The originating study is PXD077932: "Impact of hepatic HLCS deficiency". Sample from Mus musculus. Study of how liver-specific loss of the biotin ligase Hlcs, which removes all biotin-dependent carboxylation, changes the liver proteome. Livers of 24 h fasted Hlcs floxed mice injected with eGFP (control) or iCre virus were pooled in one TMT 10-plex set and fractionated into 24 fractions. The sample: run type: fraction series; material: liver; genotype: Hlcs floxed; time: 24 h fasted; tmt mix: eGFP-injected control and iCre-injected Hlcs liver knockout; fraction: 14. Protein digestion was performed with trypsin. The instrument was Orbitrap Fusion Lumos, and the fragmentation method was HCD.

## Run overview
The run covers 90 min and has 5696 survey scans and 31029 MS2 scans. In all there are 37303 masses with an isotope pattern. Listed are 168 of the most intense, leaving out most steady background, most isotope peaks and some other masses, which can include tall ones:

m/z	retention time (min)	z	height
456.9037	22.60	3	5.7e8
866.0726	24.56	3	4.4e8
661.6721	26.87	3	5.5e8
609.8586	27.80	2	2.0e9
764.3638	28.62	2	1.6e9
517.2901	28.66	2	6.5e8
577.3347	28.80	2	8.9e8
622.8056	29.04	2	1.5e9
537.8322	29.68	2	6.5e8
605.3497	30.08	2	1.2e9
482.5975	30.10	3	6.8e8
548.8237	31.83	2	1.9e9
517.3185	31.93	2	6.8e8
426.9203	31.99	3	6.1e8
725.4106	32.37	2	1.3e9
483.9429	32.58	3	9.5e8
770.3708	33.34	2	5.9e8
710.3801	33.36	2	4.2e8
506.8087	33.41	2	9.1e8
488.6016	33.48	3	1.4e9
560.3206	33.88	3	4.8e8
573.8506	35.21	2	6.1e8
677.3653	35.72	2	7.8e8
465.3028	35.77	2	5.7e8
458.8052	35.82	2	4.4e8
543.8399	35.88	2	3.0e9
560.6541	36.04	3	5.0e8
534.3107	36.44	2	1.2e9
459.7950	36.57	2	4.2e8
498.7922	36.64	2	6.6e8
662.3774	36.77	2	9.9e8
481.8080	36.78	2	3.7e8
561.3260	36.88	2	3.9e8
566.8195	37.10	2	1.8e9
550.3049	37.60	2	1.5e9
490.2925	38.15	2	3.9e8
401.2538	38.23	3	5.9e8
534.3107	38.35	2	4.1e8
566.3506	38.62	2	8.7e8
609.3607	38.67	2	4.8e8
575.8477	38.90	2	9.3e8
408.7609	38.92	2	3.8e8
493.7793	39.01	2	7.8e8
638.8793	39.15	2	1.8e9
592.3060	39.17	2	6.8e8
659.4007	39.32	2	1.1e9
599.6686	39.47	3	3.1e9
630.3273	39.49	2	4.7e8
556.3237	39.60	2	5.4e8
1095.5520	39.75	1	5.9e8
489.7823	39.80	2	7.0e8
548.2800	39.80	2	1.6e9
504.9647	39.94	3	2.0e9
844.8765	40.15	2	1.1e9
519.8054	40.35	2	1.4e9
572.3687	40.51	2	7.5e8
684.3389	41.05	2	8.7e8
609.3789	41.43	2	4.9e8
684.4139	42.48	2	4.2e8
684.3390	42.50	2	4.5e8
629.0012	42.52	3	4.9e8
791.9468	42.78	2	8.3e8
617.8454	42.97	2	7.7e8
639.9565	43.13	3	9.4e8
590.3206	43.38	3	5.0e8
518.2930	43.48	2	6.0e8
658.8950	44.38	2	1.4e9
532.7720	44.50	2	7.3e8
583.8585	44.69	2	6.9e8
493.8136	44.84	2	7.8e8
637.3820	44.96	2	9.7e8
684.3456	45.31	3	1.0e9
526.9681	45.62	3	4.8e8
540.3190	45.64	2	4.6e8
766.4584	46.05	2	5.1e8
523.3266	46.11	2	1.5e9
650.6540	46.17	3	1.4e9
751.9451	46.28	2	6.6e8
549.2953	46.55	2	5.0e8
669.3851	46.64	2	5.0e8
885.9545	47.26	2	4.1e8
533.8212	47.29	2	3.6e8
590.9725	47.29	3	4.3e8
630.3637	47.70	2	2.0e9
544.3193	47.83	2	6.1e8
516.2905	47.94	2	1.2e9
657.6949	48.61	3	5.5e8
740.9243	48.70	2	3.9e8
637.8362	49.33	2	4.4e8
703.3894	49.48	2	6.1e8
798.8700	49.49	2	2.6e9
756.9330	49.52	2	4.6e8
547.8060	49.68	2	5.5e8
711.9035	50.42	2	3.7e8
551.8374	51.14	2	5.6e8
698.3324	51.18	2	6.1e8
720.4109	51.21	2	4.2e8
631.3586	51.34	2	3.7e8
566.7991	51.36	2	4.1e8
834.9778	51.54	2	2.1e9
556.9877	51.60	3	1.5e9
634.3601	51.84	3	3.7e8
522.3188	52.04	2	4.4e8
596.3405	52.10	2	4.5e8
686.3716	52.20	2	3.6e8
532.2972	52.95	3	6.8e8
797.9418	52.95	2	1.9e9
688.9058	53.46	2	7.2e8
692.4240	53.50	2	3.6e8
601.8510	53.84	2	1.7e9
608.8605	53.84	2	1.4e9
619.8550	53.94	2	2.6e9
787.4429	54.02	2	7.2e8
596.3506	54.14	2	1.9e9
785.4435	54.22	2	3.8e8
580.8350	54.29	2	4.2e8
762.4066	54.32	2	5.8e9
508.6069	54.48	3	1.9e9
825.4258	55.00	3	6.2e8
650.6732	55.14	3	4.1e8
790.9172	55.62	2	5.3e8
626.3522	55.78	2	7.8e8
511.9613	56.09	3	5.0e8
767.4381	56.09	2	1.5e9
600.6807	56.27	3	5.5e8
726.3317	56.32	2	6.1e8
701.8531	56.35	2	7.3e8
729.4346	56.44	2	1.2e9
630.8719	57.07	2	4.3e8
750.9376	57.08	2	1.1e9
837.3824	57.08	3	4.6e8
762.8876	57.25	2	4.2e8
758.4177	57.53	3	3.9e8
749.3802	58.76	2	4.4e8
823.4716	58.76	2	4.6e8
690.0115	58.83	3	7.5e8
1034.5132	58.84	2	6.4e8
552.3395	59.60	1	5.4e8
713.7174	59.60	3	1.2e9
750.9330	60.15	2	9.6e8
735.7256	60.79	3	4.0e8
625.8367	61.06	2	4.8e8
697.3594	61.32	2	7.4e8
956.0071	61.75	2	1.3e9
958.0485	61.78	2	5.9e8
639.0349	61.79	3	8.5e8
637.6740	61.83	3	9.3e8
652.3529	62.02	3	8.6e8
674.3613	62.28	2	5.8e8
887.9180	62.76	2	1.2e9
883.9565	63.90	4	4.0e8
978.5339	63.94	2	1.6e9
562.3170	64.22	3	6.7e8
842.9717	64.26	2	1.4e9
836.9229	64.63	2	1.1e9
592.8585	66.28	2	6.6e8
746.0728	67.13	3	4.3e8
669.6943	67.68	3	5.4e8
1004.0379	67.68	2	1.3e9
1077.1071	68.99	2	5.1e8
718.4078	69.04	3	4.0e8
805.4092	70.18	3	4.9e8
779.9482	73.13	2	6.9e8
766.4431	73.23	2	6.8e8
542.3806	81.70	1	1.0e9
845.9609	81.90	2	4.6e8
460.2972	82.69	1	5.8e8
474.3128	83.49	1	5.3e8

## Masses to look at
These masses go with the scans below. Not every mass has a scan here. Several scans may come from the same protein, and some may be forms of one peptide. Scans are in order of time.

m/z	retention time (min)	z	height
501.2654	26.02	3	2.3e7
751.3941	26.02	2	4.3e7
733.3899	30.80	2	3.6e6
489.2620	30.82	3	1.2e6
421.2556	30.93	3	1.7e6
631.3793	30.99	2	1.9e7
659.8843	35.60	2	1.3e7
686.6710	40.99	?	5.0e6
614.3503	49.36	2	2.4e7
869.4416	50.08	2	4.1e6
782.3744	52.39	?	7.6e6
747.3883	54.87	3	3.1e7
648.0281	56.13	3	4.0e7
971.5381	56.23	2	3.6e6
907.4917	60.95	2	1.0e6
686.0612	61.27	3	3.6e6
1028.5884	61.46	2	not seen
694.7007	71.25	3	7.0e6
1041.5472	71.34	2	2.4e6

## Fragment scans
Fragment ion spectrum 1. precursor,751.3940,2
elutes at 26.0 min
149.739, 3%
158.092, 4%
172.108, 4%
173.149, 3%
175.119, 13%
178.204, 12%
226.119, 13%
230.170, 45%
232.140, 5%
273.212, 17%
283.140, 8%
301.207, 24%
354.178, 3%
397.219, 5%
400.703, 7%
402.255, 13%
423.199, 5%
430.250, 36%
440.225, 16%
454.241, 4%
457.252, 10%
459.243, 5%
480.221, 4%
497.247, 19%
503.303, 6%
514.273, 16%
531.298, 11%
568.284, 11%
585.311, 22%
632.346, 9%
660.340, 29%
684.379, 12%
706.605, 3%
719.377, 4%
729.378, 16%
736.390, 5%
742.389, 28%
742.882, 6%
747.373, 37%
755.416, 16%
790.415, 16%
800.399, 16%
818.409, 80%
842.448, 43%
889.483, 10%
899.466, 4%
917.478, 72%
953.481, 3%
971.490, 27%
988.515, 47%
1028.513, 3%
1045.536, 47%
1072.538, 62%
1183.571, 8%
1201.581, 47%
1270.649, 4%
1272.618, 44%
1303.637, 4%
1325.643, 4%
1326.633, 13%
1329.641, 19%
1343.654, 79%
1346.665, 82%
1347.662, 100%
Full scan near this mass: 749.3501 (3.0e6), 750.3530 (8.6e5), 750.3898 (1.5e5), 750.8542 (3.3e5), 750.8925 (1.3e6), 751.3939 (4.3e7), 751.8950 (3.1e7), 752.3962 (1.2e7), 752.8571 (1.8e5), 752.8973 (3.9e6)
Call: [TMT6plex]-AETESAVAGPQGR [very strong]
Explained peaks: {"y1-NH3": 158.09, "y1": 175.12, "internal PQ": 226.12, "whole tag": 230.17, "y2": 232.14, "a1": 273.21, "internal GPQ": 283.14, "b1": 301.21, "internal AGPQ": 354.18, "a2": 402.26, "b2": 430.25, "y4-NH3": 440.23, "y4": 457.25, "y5-NH3": 497.25, "a3": 503.30, "y5": 514.27, "b3": 531.30, "y6-NH3": 568.28, "y6": 585.31, "a4": 632.35, "b4": 660.34, "y7": 684.38, "a5": 719.38, "prec-H2O^2": 742.39, "prec-NH3^2": 742.88, "b5": 747.37, "y8": 755.42, "a6": 790.42, "b6-H2O": 800.40, "b6": 818.41, "y9": 842.45, "a7": 889.48, "b7-H2O": 899.47, "b7": 917.48, "y10-H2O": 953.48, "y10": 971.49, "b8": 988.52, "b9": 1045.54, "y11": 1072.54, "y12-H2O": 1183.57, "y12": 1201.58, "b11": 1270.65}

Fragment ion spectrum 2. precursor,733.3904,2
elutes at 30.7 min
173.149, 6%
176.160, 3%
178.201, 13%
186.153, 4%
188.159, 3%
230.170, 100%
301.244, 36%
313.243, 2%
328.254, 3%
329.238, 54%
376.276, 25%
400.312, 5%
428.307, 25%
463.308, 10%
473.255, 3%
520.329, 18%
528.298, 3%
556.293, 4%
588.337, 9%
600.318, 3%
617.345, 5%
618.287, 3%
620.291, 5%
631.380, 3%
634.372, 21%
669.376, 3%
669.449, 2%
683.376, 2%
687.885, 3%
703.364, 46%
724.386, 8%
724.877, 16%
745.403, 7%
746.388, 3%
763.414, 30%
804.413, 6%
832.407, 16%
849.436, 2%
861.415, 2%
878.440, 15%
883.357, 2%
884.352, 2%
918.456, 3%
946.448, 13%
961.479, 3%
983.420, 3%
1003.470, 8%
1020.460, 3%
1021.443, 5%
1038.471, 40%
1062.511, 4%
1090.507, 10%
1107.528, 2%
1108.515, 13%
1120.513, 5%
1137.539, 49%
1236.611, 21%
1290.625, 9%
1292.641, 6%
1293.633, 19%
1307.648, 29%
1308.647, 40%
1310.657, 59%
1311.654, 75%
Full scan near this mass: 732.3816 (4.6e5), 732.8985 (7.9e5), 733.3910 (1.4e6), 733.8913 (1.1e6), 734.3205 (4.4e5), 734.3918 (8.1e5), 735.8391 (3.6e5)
Call: [TMT6plex]-VVC[Carbamidomethyl]DENGSK[TMT6plex] [very strong]
Explained peaks: {"whole tag": 230.17, "a1": 301.24, "b1": 329.24, "y1": 376.28, "a2": 400.31, "b2": 428.31, "y2": 463.31, "y3": 520.33, "b3": 588.34, "y4-NH3": 617.35, "y4": 634.37, "b4": 703.36, "prec-H2O^2": 724.39, "prec-NH3^2": 724.88, "y5-H2O": 745.40, "y5-NH3": 746.39, "y5": 763.41, "a5": 804.41, "b5": 832.41, "y6-NH3": 861.42, "y6": 878.44, "a6": 918.46, "b6": 946.45, "b7": 1003.47, "y7-H2O": 1020.46, "y7-NH3": 1021.44, "y7": 1038.47, "a8": 1062.51, "b8": 1090.51, "y8-NH3": 1120.51, "y8": 1137.54}

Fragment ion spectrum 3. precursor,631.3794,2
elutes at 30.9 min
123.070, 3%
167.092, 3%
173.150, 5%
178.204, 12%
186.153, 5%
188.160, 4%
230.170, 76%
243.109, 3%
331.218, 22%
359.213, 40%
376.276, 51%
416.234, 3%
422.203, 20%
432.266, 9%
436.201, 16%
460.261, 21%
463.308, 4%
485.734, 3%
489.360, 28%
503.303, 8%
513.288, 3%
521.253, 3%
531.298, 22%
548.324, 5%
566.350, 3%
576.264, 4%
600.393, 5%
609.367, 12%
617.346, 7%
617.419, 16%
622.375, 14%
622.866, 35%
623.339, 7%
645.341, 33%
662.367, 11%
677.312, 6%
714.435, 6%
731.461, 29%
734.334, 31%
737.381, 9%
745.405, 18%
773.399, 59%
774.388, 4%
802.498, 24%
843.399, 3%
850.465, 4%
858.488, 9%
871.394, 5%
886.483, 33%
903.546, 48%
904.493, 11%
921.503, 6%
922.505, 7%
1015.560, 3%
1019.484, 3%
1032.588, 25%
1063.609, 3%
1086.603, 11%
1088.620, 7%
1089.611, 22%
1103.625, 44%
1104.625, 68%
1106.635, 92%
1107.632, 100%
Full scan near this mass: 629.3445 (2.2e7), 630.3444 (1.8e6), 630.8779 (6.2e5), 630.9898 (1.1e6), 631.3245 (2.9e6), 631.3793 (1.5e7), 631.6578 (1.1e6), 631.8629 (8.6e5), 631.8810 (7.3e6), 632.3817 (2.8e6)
Call: [TMT6plex]-ETANQLK[TMT6plex] [very strong]
Explained peaks: {"whole tag": 230.17, "internal NQ": 243.11, "a1": 331.22, "b1": 359.21, "y1": 376.28, "a2": 432.27, "b2": 460.26, "y2": 489.36, "a3": 503.30, "b3-H2O": 513.29, "b3": 531.30, "y3-NH3": 600.39, "a4": 617.35, "y3": 617.42, "prec-H2O^2": 622.38, "prec-NH3^2": 622.87, "b4": 645.34, "y4-NH3": 714.44, "y4": 731.46, "a5": 745.41, "b5": 773.40, "y5": 802.50, "a6": 858.49, "b6": 886.48, "y6": 903.55}
Likely co-fragmented peptide: [TMT6plex]-C[Carbamidomethyl]GETGHVAINC[Carbamidomethyl]SK[TMT6plex], 3+, precursor 630.99. Ions: y2 463.31, b3 576.26, y3 623.34, b4 677.31, b5 734.33, y4 737.38, y5 850.47, b6 871.39, y6 921.50

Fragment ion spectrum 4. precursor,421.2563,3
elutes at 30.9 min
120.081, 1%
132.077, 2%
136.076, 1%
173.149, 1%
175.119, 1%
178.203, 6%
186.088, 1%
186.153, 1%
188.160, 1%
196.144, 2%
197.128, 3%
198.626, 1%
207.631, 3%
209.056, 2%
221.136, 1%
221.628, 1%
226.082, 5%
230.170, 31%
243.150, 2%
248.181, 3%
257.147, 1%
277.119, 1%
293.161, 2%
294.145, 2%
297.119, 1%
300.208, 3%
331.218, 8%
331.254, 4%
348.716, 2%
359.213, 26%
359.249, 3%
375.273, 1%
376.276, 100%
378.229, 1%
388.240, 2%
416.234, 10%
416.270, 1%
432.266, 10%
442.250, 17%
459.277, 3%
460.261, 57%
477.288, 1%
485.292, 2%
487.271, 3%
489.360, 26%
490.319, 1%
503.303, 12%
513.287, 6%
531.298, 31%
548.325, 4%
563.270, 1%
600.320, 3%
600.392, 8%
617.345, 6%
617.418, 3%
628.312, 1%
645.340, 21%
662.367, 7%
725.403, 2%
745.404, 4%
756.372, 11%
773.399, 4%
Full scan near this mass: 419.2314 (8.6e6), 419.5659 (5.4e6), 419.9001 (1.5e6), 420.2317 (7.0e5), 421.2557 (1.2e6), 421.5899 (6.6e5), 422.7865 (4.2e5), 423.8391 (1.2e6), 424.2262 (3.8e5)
The same neutral mass as scan 3, in a different charge state and at about the same time. The peaks in common include that scan's b1, b2, b3, b4, b5, y1, y2 and y3.
Call: [TMT6plex]-ETANQLK[TMT6plex] [very strong]
Explained peaks: {"internal AN": 186.09, "whole tag": 230.17, "a1": 331.22, "b1": 359.21, "y1-NH3": 359.25, "y1": 376.28, "a2": 432.27, "b2-H2O": 442.25, "b2": 460.26, "y2": 489.36, "a3": 503.30, "b3-H2O": 513.29, "b3": 531.30, "y3-NH3": 600.39, "a4": 617.35, "y3": 617.42, "b4-NH3": 628.31, "b4": 645.34, "a5": 745.40, "b5-NH3": 756.37, "b5": 773.40}

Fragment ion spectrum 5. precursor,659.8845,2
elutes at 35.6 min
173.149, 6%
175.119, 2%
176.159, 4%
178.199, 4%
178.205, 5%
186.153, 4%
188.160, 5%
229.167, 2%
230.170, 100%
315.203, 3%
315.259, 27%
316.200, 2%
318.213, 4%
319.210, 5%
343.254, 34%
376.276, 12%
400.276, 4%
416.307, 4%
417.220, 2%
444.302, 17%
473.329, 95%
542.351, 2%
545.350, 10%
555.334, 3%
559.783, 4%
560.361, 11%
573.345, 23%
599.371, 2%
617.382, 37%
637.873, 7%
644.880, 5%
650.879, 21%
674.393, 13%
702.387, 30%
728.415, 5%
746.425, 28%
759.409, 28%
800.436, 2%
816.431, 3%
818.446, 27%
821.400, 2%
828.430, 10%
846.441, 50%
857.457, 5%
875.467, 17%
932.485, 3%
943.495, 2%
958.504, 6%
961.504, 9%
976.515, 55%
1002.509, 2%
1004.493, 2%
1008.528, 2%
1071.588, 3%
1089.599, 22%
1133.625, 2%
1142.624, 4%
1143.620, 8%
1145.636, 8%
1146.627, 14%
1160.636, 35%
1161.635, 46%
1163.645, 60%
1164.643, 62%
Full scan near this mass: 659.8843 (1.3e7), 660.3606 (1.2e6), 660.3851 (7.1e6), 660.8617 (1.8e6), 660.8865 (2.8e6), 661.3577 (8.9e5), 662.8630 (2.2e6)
Call: [TMT6plex]-LTEEGSPK[TMT6plex] [very strong]
Explained peaks: {"whole tag": 230.17, "a1": 315.26, "b1": 343.25, "y1": 376.28, "a2": 416.31, "b2": 444.30, "y2": 473.33, "y3-H2O": 542.35, "a3": 545.35, "b3-H2O": 555.33, "y3": 560.36, "b3": 573.35, "y4-H2O": 599.37, "y4": 617.38, "prec-H2O^2": 650.88, "a4": 674.39, "b4": 702.39, "y5-H2O": 728.42, "y5": 746.43, "b5": 759.41, "a6": 818.45, "b6-H2O": 828.43, "b6": 846.44, "y6-H2O": 857.46, "y6": 875.47, "b7": 943.50, "y7-H2O": 958.50, "y7": 976.52}

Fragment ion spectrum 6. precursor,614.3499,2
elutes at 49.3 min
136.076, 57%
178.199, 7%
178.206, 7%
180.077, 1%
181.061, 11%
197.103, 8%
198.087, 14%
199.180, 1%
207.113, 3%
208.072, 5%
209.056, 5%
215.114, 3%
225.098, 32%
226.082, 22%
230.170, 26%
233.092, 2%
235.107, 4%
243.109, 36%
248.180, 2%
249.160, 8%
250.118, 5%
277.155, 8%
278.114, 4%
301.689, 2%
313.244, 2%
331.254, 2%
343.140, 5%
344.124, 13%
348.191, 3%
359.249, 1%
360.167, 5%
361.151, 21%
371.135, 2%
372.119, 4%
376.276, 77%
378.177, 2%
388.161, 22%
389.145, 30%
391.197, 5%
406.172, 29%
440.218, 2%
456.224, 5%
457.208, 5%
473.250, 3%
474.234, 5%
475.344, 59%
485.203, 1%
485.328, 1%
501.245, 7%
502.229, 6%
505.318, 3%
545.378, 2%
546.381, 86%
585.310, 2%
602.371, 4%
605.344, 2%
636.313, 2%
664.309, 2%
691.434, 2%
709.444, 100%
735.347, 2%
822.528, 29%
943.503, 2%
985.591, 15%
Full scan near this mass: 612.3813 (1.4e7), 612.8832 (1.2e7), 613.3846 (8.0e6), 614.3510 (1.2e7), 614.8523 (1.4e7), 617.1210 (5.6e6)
Call: QNYLYAVK[TMT6plex] [very strong]
Explained peaks: {"Y immonium": 136.08, "internal YA-CO": 207.11, "a2": 215.11, "b2-H2O": 225.10, "b2-NH3": 226.08, "whole tag": 230.17, "internal YA": 235.11, "b2": 243.11, "internal YL-CO": 249.16, "internal NY-CO": 250.12, "internal YL": 277.16, "internal NY": 278.11, "internal LYA": 348.19, "y1-NH3": 359.25, "y1": 376.28, "a3": 378.18, "b3-H2O": 388.16, "b3-NH3": 389.15, "internal NYL": 391.20, "b3": 406.17, "internal YLY": 440.22, "y2": 475.34, "b4-H2O": 501.25, "b4-NH3": 502.23, "y3": 546.38, "prec-H2O^2": 605.34, "b5-H2O": 664.31, "y4-H2O": 691.43, "y4": 709.44, "b6-H2O": 735.35, "y5": 822.53, "y6": 985.59}

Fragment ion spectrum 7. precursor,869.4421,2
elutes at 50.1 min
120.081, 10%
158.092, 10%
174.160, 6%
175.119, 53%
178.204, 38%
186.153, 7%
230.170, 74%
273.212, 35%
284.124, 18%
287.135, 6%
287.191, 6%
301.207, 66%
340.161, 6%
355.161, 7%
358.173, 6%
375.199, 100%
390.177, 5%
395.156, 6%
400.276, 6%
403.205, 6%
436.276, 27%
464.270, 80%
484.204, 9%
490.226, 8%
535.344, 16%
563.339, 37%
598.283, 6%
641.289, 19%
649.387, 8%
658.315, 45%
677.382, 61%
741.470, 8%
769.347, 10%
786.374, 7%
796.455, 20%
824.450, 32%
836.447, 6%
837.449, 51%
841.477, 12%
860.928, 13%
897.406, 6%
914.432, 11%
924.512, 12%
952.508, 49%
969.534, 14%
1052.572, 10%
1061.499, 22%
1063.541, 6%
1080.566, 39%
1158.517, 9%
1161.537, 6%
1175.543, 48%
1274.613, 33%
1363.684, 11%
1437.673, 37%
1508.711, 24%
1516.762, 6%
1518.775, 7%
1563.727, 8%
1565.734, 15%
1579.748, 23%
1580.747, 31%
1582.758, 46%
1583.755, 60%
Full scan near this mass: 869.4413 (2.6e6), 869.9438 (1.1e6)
Call: [TMT6plex]-AYVNFQQPADAER [very strong]
Explained peaks: {"F immonium": 120.08, "y1-NH3": 158.09, "y1": 175.12, "whole tag": 230.17, "a1": 273.21, "internal PAD": 284.12, "y2-NH3": 287.14, "b1": 301.21, "internal PADA": 355.16, "y3-NH3": 358.17, "y3": 375.20, "internal NFQ": 390.18, "a2": 436.28, "b2": 464.27, "internal PADAE": 484.20, "y4": 490.23, "a3": 535.34, "b3": 563.34, "y6-NH3": 641.29, "a4": 649.39, "y6": 658.32, "b4": 677.38, "y7-NH3": 769.35, "y7": 786.37, "a5": 796.46, "b5": 824.45, "prec-NH3^2": 860.93, "y8-NH3": 897.41, "y8": 914.43, "a6": 924.51, "b6": 952.51, "a7": 1052.57, "y9": 1061.50, "b7-NH3": 1063.54, "b7": 1080.57, "y10-NH3": 1158.52, "y10": 1175.54, "y11": 1274.61, "b10": 1363.68, "y12": 1437.67}

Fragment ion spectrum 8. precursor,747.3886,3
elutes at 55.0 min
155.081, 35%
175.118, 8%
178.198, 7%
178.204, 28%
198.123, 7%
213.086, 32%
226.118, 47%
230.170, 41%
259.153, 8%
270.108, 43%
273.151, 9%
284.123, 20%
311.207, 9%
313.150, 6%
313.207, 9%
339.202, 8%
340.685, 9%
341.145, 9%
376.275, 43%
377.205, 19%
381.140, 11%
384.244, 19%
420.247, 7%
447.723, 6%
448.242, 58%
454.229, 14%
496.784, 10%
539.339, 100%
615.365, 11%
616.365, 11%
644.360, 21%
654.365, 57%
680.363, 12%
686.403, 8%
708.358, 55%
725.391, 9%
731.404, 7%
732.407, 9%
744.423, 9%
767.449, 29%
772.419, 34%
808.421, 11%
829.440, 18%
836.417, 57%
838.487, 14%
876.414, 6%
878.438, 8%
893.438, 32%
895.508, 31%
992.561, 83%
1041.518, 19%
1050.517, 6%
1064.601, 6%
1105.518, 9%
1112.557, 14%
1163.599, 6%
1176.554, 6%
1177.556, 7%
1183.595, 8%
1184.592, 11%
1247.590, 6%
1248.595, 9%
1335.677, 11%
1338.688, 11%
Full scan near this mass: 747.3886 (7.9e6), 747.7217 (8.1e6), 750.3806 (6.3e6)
Call: [TMT6plex]-M[Oxidation]APYQGPDAAPGALDYK[TMT6plex] as its M+1 isotope [strong]
Explained peaks: {"internal GP": 155.08, "internal PD": 213.09, "internal APG": 226.12, "whole tag": 230.17, "internal GPD": 270.11, "internal PDA": 284.12, "internal PGAL": 339.20, "internal GPDA": 341.15, "y1": 376.28, "b1": 377.21, "b2-CH4SO": 384.24, "a2": 420.25, "b2": 448.24, "internal PGALD": 454.23, "y7^2": 496.78, "y2": 539.34, "b4-CH4SO": 644.36, "y3": 654.37, "a4": 680.36, "b4": 708.36, "y4": 767.45, "b5-CH4SO": 772.42, "a5": 808.42, "b6-CH4SO": 829.44, "b5": 836.42, "y5": 838.49, "b6-NH3": 876.41, "b6": 893.44, "y6": 895.51, "y7": 992.56, "b8-CH4SO": 1041.52, "b8": 1105.52, "b9-CH4SO": 1112.56, "b9": 1176.55, "b9 M+1": 1177.56, "b10-CH4SO": 1183.60, "b10-CH4SO M+1": 1184.59, "b10": 1247.59, "b10 M+1": 1248.60}

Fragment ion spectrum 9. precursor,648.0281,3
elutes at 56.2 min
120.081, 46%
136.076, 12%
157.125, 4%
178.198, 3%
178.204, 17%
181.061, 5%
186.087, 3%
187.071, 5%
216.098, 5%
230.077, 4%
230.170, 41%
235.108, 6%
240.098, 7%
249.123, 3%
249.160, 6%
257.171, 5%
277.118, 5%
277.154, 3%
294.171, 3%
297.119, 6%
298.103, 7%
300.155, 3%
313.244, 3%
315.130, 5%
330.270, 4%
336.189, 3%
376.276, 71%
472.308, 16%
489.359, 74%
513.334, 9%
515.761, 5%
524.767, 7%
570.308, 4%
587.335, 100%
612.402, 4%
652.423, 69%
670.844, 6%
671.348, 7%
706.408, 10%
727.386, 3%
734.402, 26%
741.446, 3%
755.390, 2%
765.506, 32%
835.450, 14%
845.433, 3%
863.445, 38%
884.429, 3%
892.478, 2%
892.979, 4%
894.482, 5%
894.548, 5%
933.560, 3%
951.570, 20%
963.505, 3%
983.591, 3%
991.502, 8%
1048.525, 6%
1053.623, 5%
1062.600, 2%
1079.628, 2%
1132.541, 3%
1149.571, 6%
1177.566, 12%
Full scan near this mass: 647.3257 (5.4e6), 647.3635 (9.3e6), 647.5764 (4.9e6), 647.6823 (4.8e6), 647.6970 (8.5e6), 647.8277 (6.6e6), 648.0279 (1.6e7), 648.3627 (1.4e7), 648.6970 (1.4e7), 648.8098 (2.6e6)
Call: K[TMT6plex]NDFEQGELYLK[TMT6plex] [very strong]
Explained peaks: {"F immonium": 120.08, "Y immonium": 136.08, "internal QG": 186.09, "internal GE": 187.07, "internal ND": 230.08, "whole tag": 230.17, "internal FE-CO": 249.12, "internal LY-CO": 249.16, "internal FE": 277.12, "internal LY": 277.15, "b3^2": 294.17, "internal EQG-H2O": 297.12, "internal GEL": 300.16, "internal EQG": 315.13, "a1": 330.27, "y1": 376.28, "b2": 472.31, "y2": 489.36, "b7-H2O^2": 515.76, "b7^2": 524.77, "b3-NH3": 570.31, "b3": 587.34, "y3": 652.42, "a4": 706.41, "b4": 734.40, "y4": 765.51, "a5": 835.45, "b5-H2O": 845.43, "b5": 863.45, "y5": 894.55, "y6-H2O": 933.56, "y6": 951.57, "a6": 963.51, "b6": 991.50, "b7": 1048.53, "y7-NH3": 1062.60, "y7": 1079.63, "a8": 1149.57, "b8": 1177.57}

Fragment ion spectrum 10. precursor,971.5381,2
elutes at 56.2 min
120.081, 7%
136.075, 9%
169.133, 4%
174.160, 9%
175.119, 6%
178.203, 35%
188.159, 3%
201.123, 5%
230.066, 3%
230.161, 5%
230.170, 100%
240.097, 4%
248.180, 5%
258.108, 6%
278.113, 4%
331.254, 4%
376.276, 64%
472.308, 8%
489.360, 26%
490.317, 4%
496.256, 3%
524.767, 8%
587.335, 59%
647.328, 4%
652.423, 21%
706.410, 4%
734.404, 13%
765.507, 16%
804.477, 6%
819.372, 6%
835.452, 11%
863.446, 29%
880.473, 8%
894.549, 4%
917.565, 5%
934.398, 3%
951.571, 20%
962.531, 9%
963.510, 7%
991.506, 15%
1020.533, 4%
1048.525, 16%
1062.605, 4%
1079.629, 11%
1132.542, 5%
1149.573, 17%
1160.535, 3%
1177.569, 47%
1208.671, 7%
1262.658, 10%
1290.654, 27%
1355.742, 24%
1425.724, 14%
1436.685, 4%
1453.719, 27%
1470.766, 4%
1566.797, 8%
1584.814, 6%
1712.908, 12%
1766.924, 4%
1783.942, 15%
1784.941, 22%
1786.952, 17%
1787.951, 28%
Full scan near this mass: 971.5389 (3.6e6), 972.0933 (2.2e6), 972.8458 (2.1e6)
The same neutral mass as scan 9, in a different charge state and at about the same time. Shared peaks include that scan's b8, y1, y2, y3, y4, y5, y6 and y7.
Call: K[TMT6plex]NDFEQGELYLK[TMT6plex] [moderate]; [TMT6plex]-KNDFEQGELYLK[TMT6plex] [very weak]
Too few site-determining ions to place the modification firmly.
Explained peaks, taking the likeliest candidate: {"F immonium": 120.08, "Y immonium": 136.08, "whole tag": 230.17, "internal EQ-H2O": 240.10, "internal EQ": 258.11, "y1": 376.28, "b2": 472.31, "y2": 489.36, "b6^2": 496.26, "b7^2": 524.77, "b3": 587.34, "y3": 652.42, "a4": 706.41, "b4": 734.40, "y4": 765.51, "a5": 835.45, "b5": 863.45, "y5": 894.55, "y6": 951.57, "prec-H2O^2": 962.53, "a6": 963.51, "b6": 991.51, "a7": 1020.53, "b7": 1048.53, "y7-NH3": 1062.61, "y7": 1079.63, "a8": 1149.57, "b8-NH3": 1160.54, "b8": 1177.57, "y8": 1208.67, "a9": 1262.66, "b9": 1290.65, "y9": 1355.74, "a10": 1425.72, "b10-NH3": 1436.69, "b10": 1453.72, "y10": 1470.77, "b11": 1566.80, "y11": 1584.81}

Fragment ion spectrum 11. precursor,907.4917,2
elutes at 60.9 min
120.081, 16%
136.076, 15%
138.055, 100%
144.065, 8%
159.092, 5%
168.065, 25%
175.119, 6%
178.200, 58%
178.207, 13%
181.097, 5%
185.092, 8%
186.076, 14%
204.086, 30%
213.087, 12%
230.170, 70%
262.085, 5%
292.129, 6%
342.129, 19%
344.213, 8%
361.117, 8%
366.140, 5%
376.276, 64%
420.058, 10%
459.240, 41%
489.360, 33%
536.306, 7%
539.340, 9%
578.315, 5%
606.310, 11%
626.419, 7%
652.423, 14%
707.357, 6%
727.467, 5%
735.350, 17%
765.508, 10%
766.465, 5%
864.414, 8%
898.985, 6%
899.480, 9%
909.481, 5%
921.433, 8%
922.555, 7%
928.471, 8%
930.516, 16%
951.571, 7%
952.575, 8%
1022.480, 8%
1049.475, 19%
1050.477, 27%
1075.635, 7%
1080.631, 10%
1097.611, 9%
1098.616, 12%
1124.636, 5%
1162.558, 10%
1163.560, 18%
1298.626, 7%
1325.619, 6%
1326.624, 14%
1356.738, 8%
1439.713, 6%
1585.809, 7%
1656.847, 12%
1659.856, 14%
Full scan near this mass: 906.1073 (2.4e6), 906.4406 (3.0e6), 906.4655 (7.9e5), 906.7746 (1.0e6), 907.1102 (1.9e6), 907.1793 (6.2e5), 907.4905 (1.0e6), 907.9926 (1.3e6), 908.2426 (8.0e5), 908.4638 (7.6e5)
Compared with scan 9, the neutral mass is about 128.09 Da lighter. The peaks in common include that scan's y1, y2, y3, y4 and y6. Shifted by that mass: that scan's b2 to 344.21 (b1 here), b3 to 459.24 (b2 here), b4 to 606.31 (b3 here), b5 to 735.35 (b4 here), b8 to 1049.48 (b7 here).
Call: [TMT6plex]-NDFEQGELYLK[TMT6plex] [very strong]
Explained peaks: {"F immonium": 120.08, "Y immonium": 136.08, "whole tag": 230.17, "b1": 344.21, "y1": 376.28, "b2": 459.24, "y2": 489.36, "a3": 578.32, "b3": 606.31, "y3": 652.42, "a4": 707.36, "b4": 735.35, "y4": 765.51, "prec-NH3^2": 898.99, "prec-NH3^2 M+1": 899.48, "y6": 951.57, "y6 M+1": 952.58, "b7": 1049.48, "b8": 1162.56, "b9": 1325.62}

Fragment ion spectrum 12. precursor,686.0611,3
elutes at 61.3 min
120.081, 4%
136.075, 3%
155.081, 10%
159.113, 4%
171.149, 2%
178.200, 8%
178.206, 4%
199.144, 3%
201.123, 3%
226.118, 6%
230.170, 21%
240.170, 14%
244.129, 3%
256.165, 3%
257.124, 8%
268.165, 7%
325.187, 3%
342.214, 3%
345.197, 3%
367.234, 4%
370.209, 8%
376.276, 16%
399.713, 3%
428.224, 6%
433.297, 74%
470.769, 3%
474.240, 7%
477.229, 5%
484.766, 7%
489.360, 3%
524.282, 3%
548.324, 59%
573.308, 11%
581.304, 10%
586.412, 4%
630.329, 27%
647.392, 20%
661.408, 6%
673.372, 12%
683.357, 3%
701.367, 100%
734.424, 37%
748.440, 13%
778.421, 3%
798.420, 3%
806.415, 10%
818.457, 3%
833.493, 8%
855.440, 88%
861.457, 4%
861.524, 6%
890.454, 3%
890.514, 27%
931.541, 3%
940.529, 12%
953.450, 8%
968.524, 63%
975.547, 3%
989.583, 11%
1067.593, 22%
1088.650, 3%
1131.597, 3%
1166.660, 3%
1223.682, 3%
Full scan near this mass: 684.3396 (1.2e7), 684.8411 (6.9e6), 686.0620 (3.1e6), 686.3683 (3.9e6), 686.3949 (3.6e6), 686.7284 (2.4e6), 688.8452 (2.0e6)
Call: [TMT6plex]-DEVGAPGIVVGVSVDGK[TMT6plex] [very strong]
Explained peaks: {"internal PG": 155.08, "internal VV-CO": 171.15, "internal VV": 199.14, "internal GAP": 226.12, "whole tag": 230.17, "internal GVS": 244.13, "internal VVG": 256.17, "internal PGI": 268.17, "internal VGAP": 325.19, "b1": 345.20, "internal PGIV": 367.23, "y1": 376.28, "y2": 433.30, "b2": 474.24, "y3": 548.32, "b3": 573.31, "b4": 630.33, "y4": 647.39, "a5": 673.37, "b5-H2O": 683.36, "b5": 701.37, "y5": 734.42, "b6": 798.42, "y6": 833.49, "b7": 855.44, "y7": 890.51, "a8": 940.53, "b8": 968.52, "y8": 989.58, "b9": 1067.59, "y9": 1088.65, "b10": 1166.66, "b11": 1223.68}

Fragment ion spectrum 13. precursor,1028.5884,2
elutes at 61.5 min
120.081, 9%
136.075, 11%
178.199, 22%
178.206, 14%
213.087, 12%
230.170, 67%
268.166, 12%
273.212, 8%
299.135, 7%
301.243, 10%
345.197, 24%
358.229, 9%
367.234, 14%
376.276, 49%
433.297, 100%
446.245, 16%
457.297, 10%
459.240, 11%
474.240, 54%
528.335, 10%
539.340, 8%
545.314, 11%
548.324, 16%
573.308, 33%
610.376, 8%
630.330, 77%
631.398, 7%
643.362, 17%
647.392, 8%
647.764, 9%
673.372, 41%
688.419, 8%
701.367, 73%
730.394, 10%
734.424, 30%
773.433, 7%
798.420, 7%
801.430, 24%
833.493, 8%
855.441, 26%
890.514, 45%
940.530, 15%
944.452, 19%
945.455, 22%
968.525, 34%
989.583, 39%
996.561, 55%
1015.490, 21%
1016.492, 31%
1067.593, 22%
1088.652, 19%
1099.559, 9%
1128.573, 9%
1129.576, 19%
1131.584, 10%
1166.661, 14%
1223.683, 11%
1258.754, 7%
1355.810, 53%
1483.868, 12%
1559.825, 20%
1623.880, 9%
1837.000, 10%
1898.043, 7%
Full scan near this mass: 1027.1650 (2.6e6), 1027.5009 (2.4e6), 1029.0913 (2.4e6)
Same neutral mass as scan 12, in a different charge state and at about the same time. Shared peaks include that scan's y2, y3, y4, y5, y6, y7, y8 and y9.
Call: [TMT6plex]-DEVGAPGIVVGVSVDGK[TMT6plex] [very strong]
Explained peaks: {"whole tag": 230.17, "internal PGI": 268.17, "b1": 345.20, "internal PGIV": 367.23, "y1": 376.28, "y2": 433.30, "a2": 446.25, "b2": 474.24, "a3": 545.31, "y3": 548.32, "b3": 573.31, "b4": 630.33, "y4": 647.39, "a5": 673.37, "b5": 701.37, "y5": 734.42, "b6": 798.42, "y6": 833.49, "b7": 855.44, "y7": 890.51, "a8": 940.53, "b8": 968.53, "y8": 989.58, "b9": 1067.59, "y9": 1088.65, "b10": 1166.66, "b11": 1223.68, "y11": 1258.75, "y12": 1355.81, "y14": 1483.87, "b15": 1623.88}

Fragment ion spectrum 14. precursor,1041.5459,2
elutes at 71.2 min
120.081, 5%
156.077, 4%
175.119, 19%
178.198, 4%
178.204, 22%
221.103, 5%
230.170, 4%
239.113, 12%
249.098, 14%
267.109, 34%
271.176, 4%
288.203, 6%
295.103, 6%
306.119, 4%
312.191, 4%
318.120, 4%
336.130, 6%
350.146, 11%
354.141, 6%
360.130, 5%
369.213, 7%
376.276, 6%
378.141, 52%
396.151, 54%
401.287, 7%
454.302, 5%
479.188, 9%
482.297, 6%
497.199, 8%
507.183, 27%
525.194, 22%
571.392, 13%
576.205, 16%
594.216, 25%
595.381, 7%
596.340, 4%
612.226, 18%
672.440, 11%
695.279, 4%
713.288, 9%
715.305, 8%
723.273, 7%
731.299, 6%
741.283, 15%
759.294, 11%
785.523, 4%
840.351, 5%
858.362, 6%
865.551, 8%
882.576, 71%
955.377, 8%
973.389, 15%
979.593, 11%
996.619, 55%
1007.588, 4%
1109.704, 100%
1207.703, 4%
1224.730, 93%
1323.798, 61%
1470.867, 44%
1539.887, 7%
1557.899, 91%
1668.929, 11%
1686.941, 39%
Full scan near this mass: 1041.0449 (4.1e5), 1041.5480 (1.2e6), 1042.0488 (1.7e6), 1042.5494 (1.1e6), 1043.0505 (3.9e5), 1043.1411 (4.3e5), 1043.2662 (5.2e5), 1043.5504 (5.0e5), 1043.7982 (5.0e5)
Call: EEHESFVDINPLTGIILR [very strong]
Explained peaks: {"F immonium": 120.08, "y1": 175.12, "internal EH-CO": 239.11, "internal EH-H2O": 249.10, "internal EH": 267.11, "y2-NH3": 271.18, "y2": 288.20, "internal PLT": 312.19, "internal HES-H2O": 336.13, "internal HES": 354.14, "internal PLTG": 369.21, "b3-H2O": 378.14, "b3": 396.15, "y3": 401.29, "internal PLTGI": 482.30, "a4": 497.20, "b4-H2O": 507.18, "b4": 525.19, "y5": 571.39, "b5-H2O": 594.22, "internal PLTGII": 595.38, "b5": 612.23, "y6": 672.44, "a6": 731.30, "b6-H2O": 741.28, "b6": 759.29, "y7": 785.52, "b7-H2O": 840.35, "b7": 858.36, "y8-NH3": 865.55, "y8": 882.58, "b8-H2O": 955.38, "b8": 973.39, "y9-NH3": 979.59, "y9": 996.62, "y10": 1109.70, "y11-NH3": 1207.70, "y11": 1224.73, "y12": 1323.80, "y13": 1470.87, "y14-H2O": 1539.89, "y14": 1557.90, "y15-H2O": 1668.93, "y15": 1686.94}

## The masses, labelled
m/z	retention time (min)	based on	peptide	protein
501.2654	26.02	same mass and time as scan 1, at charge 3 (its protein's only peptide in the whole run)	[TMT6plex]-AETESAVAGPQGR	Shpk (rests on one peptide)
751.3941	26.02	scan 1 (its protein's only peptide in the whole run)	[TMT6plex]-AETESAVAGPQGR	Shpk (rests on one peptide)
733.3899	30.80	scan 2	[TMT6plex]-VVC[Carbamidomethyl]DENGSK[TMT6plex]	Pabpc1
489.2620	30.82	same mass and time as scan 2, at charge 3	[TMT6plex]-VVC[Carbamidomethyl]DENGSK[TMT6plex]	Pabpc1
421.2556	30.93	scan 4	[TMT6plex]-ETANQLK[TMT6plex]	Scarb2
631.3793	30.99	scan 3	[TMT6plex]-ETANQLK[TMT6plex]	Scarb2
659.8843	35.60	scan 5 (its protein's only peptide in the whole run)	[TMT6plex]-LTEEGSPK[TMT6plex]	Sel1l (rests on one peptide)
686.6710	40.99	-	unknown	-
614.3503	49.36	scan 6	QNYLYAVK[TMT6plex]	Ndufc2
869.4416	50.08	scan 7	[TMT6plex]-AYVNFQQPADAER	Pabpc1
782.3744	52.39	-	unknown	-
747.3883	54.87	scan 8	[TMT6plex]-M[Oxidation]APYQGPDAAPGALDYK[TMT6plex] as its M+1 isotope	Actn4
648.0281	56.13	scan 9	K[TMT6plex]NDFEQGELYLK[TMT6plex]	Lactb
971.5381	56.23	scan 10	K[TMT6plex]NDFEQGELYLK[TMT6plex] (site uncertain)	Lactb
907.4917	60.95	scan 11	[TMT6plex]-NDFEQGELYLK[TMT6plex]	Lactb
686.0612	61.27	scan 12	[TMT6plex]-DEVGAPGIVVGVSVDGK[TMT6plex]	Lactb
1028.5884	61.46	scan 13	[TMT6plex]-DEVGAPGIVVGVSVDGK[TMT6plex]	Lactb
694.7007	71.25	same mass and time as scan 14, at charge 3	EEHESFVDINPLTGIILR	Scarb2
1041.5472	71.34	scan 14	EEHESFVDINPLTGIILR	Scarb2

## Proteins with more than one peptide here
- Scans 2 and 7: 2 peptides of Polyadenylate-binding protein 1 (Pabpc1, P29341). These scans cover residues 55-67 and 130-138 of its 636 residues.
- Scans 3, 4 and 14: 2 peptides of Lysosome membrane protein 2 (Scarb2, O35114). These scans cover residues 361-378 and 420-426 of its 478 residues.
- Scans 9, 10, 11, 12 and 13: 3 peptides of Serine beta-lactamase-like protein LACTB, mitochondrial (Lactb, Q9EP89). These scans cover residues 118-134 and 288-299 of its 551 residues.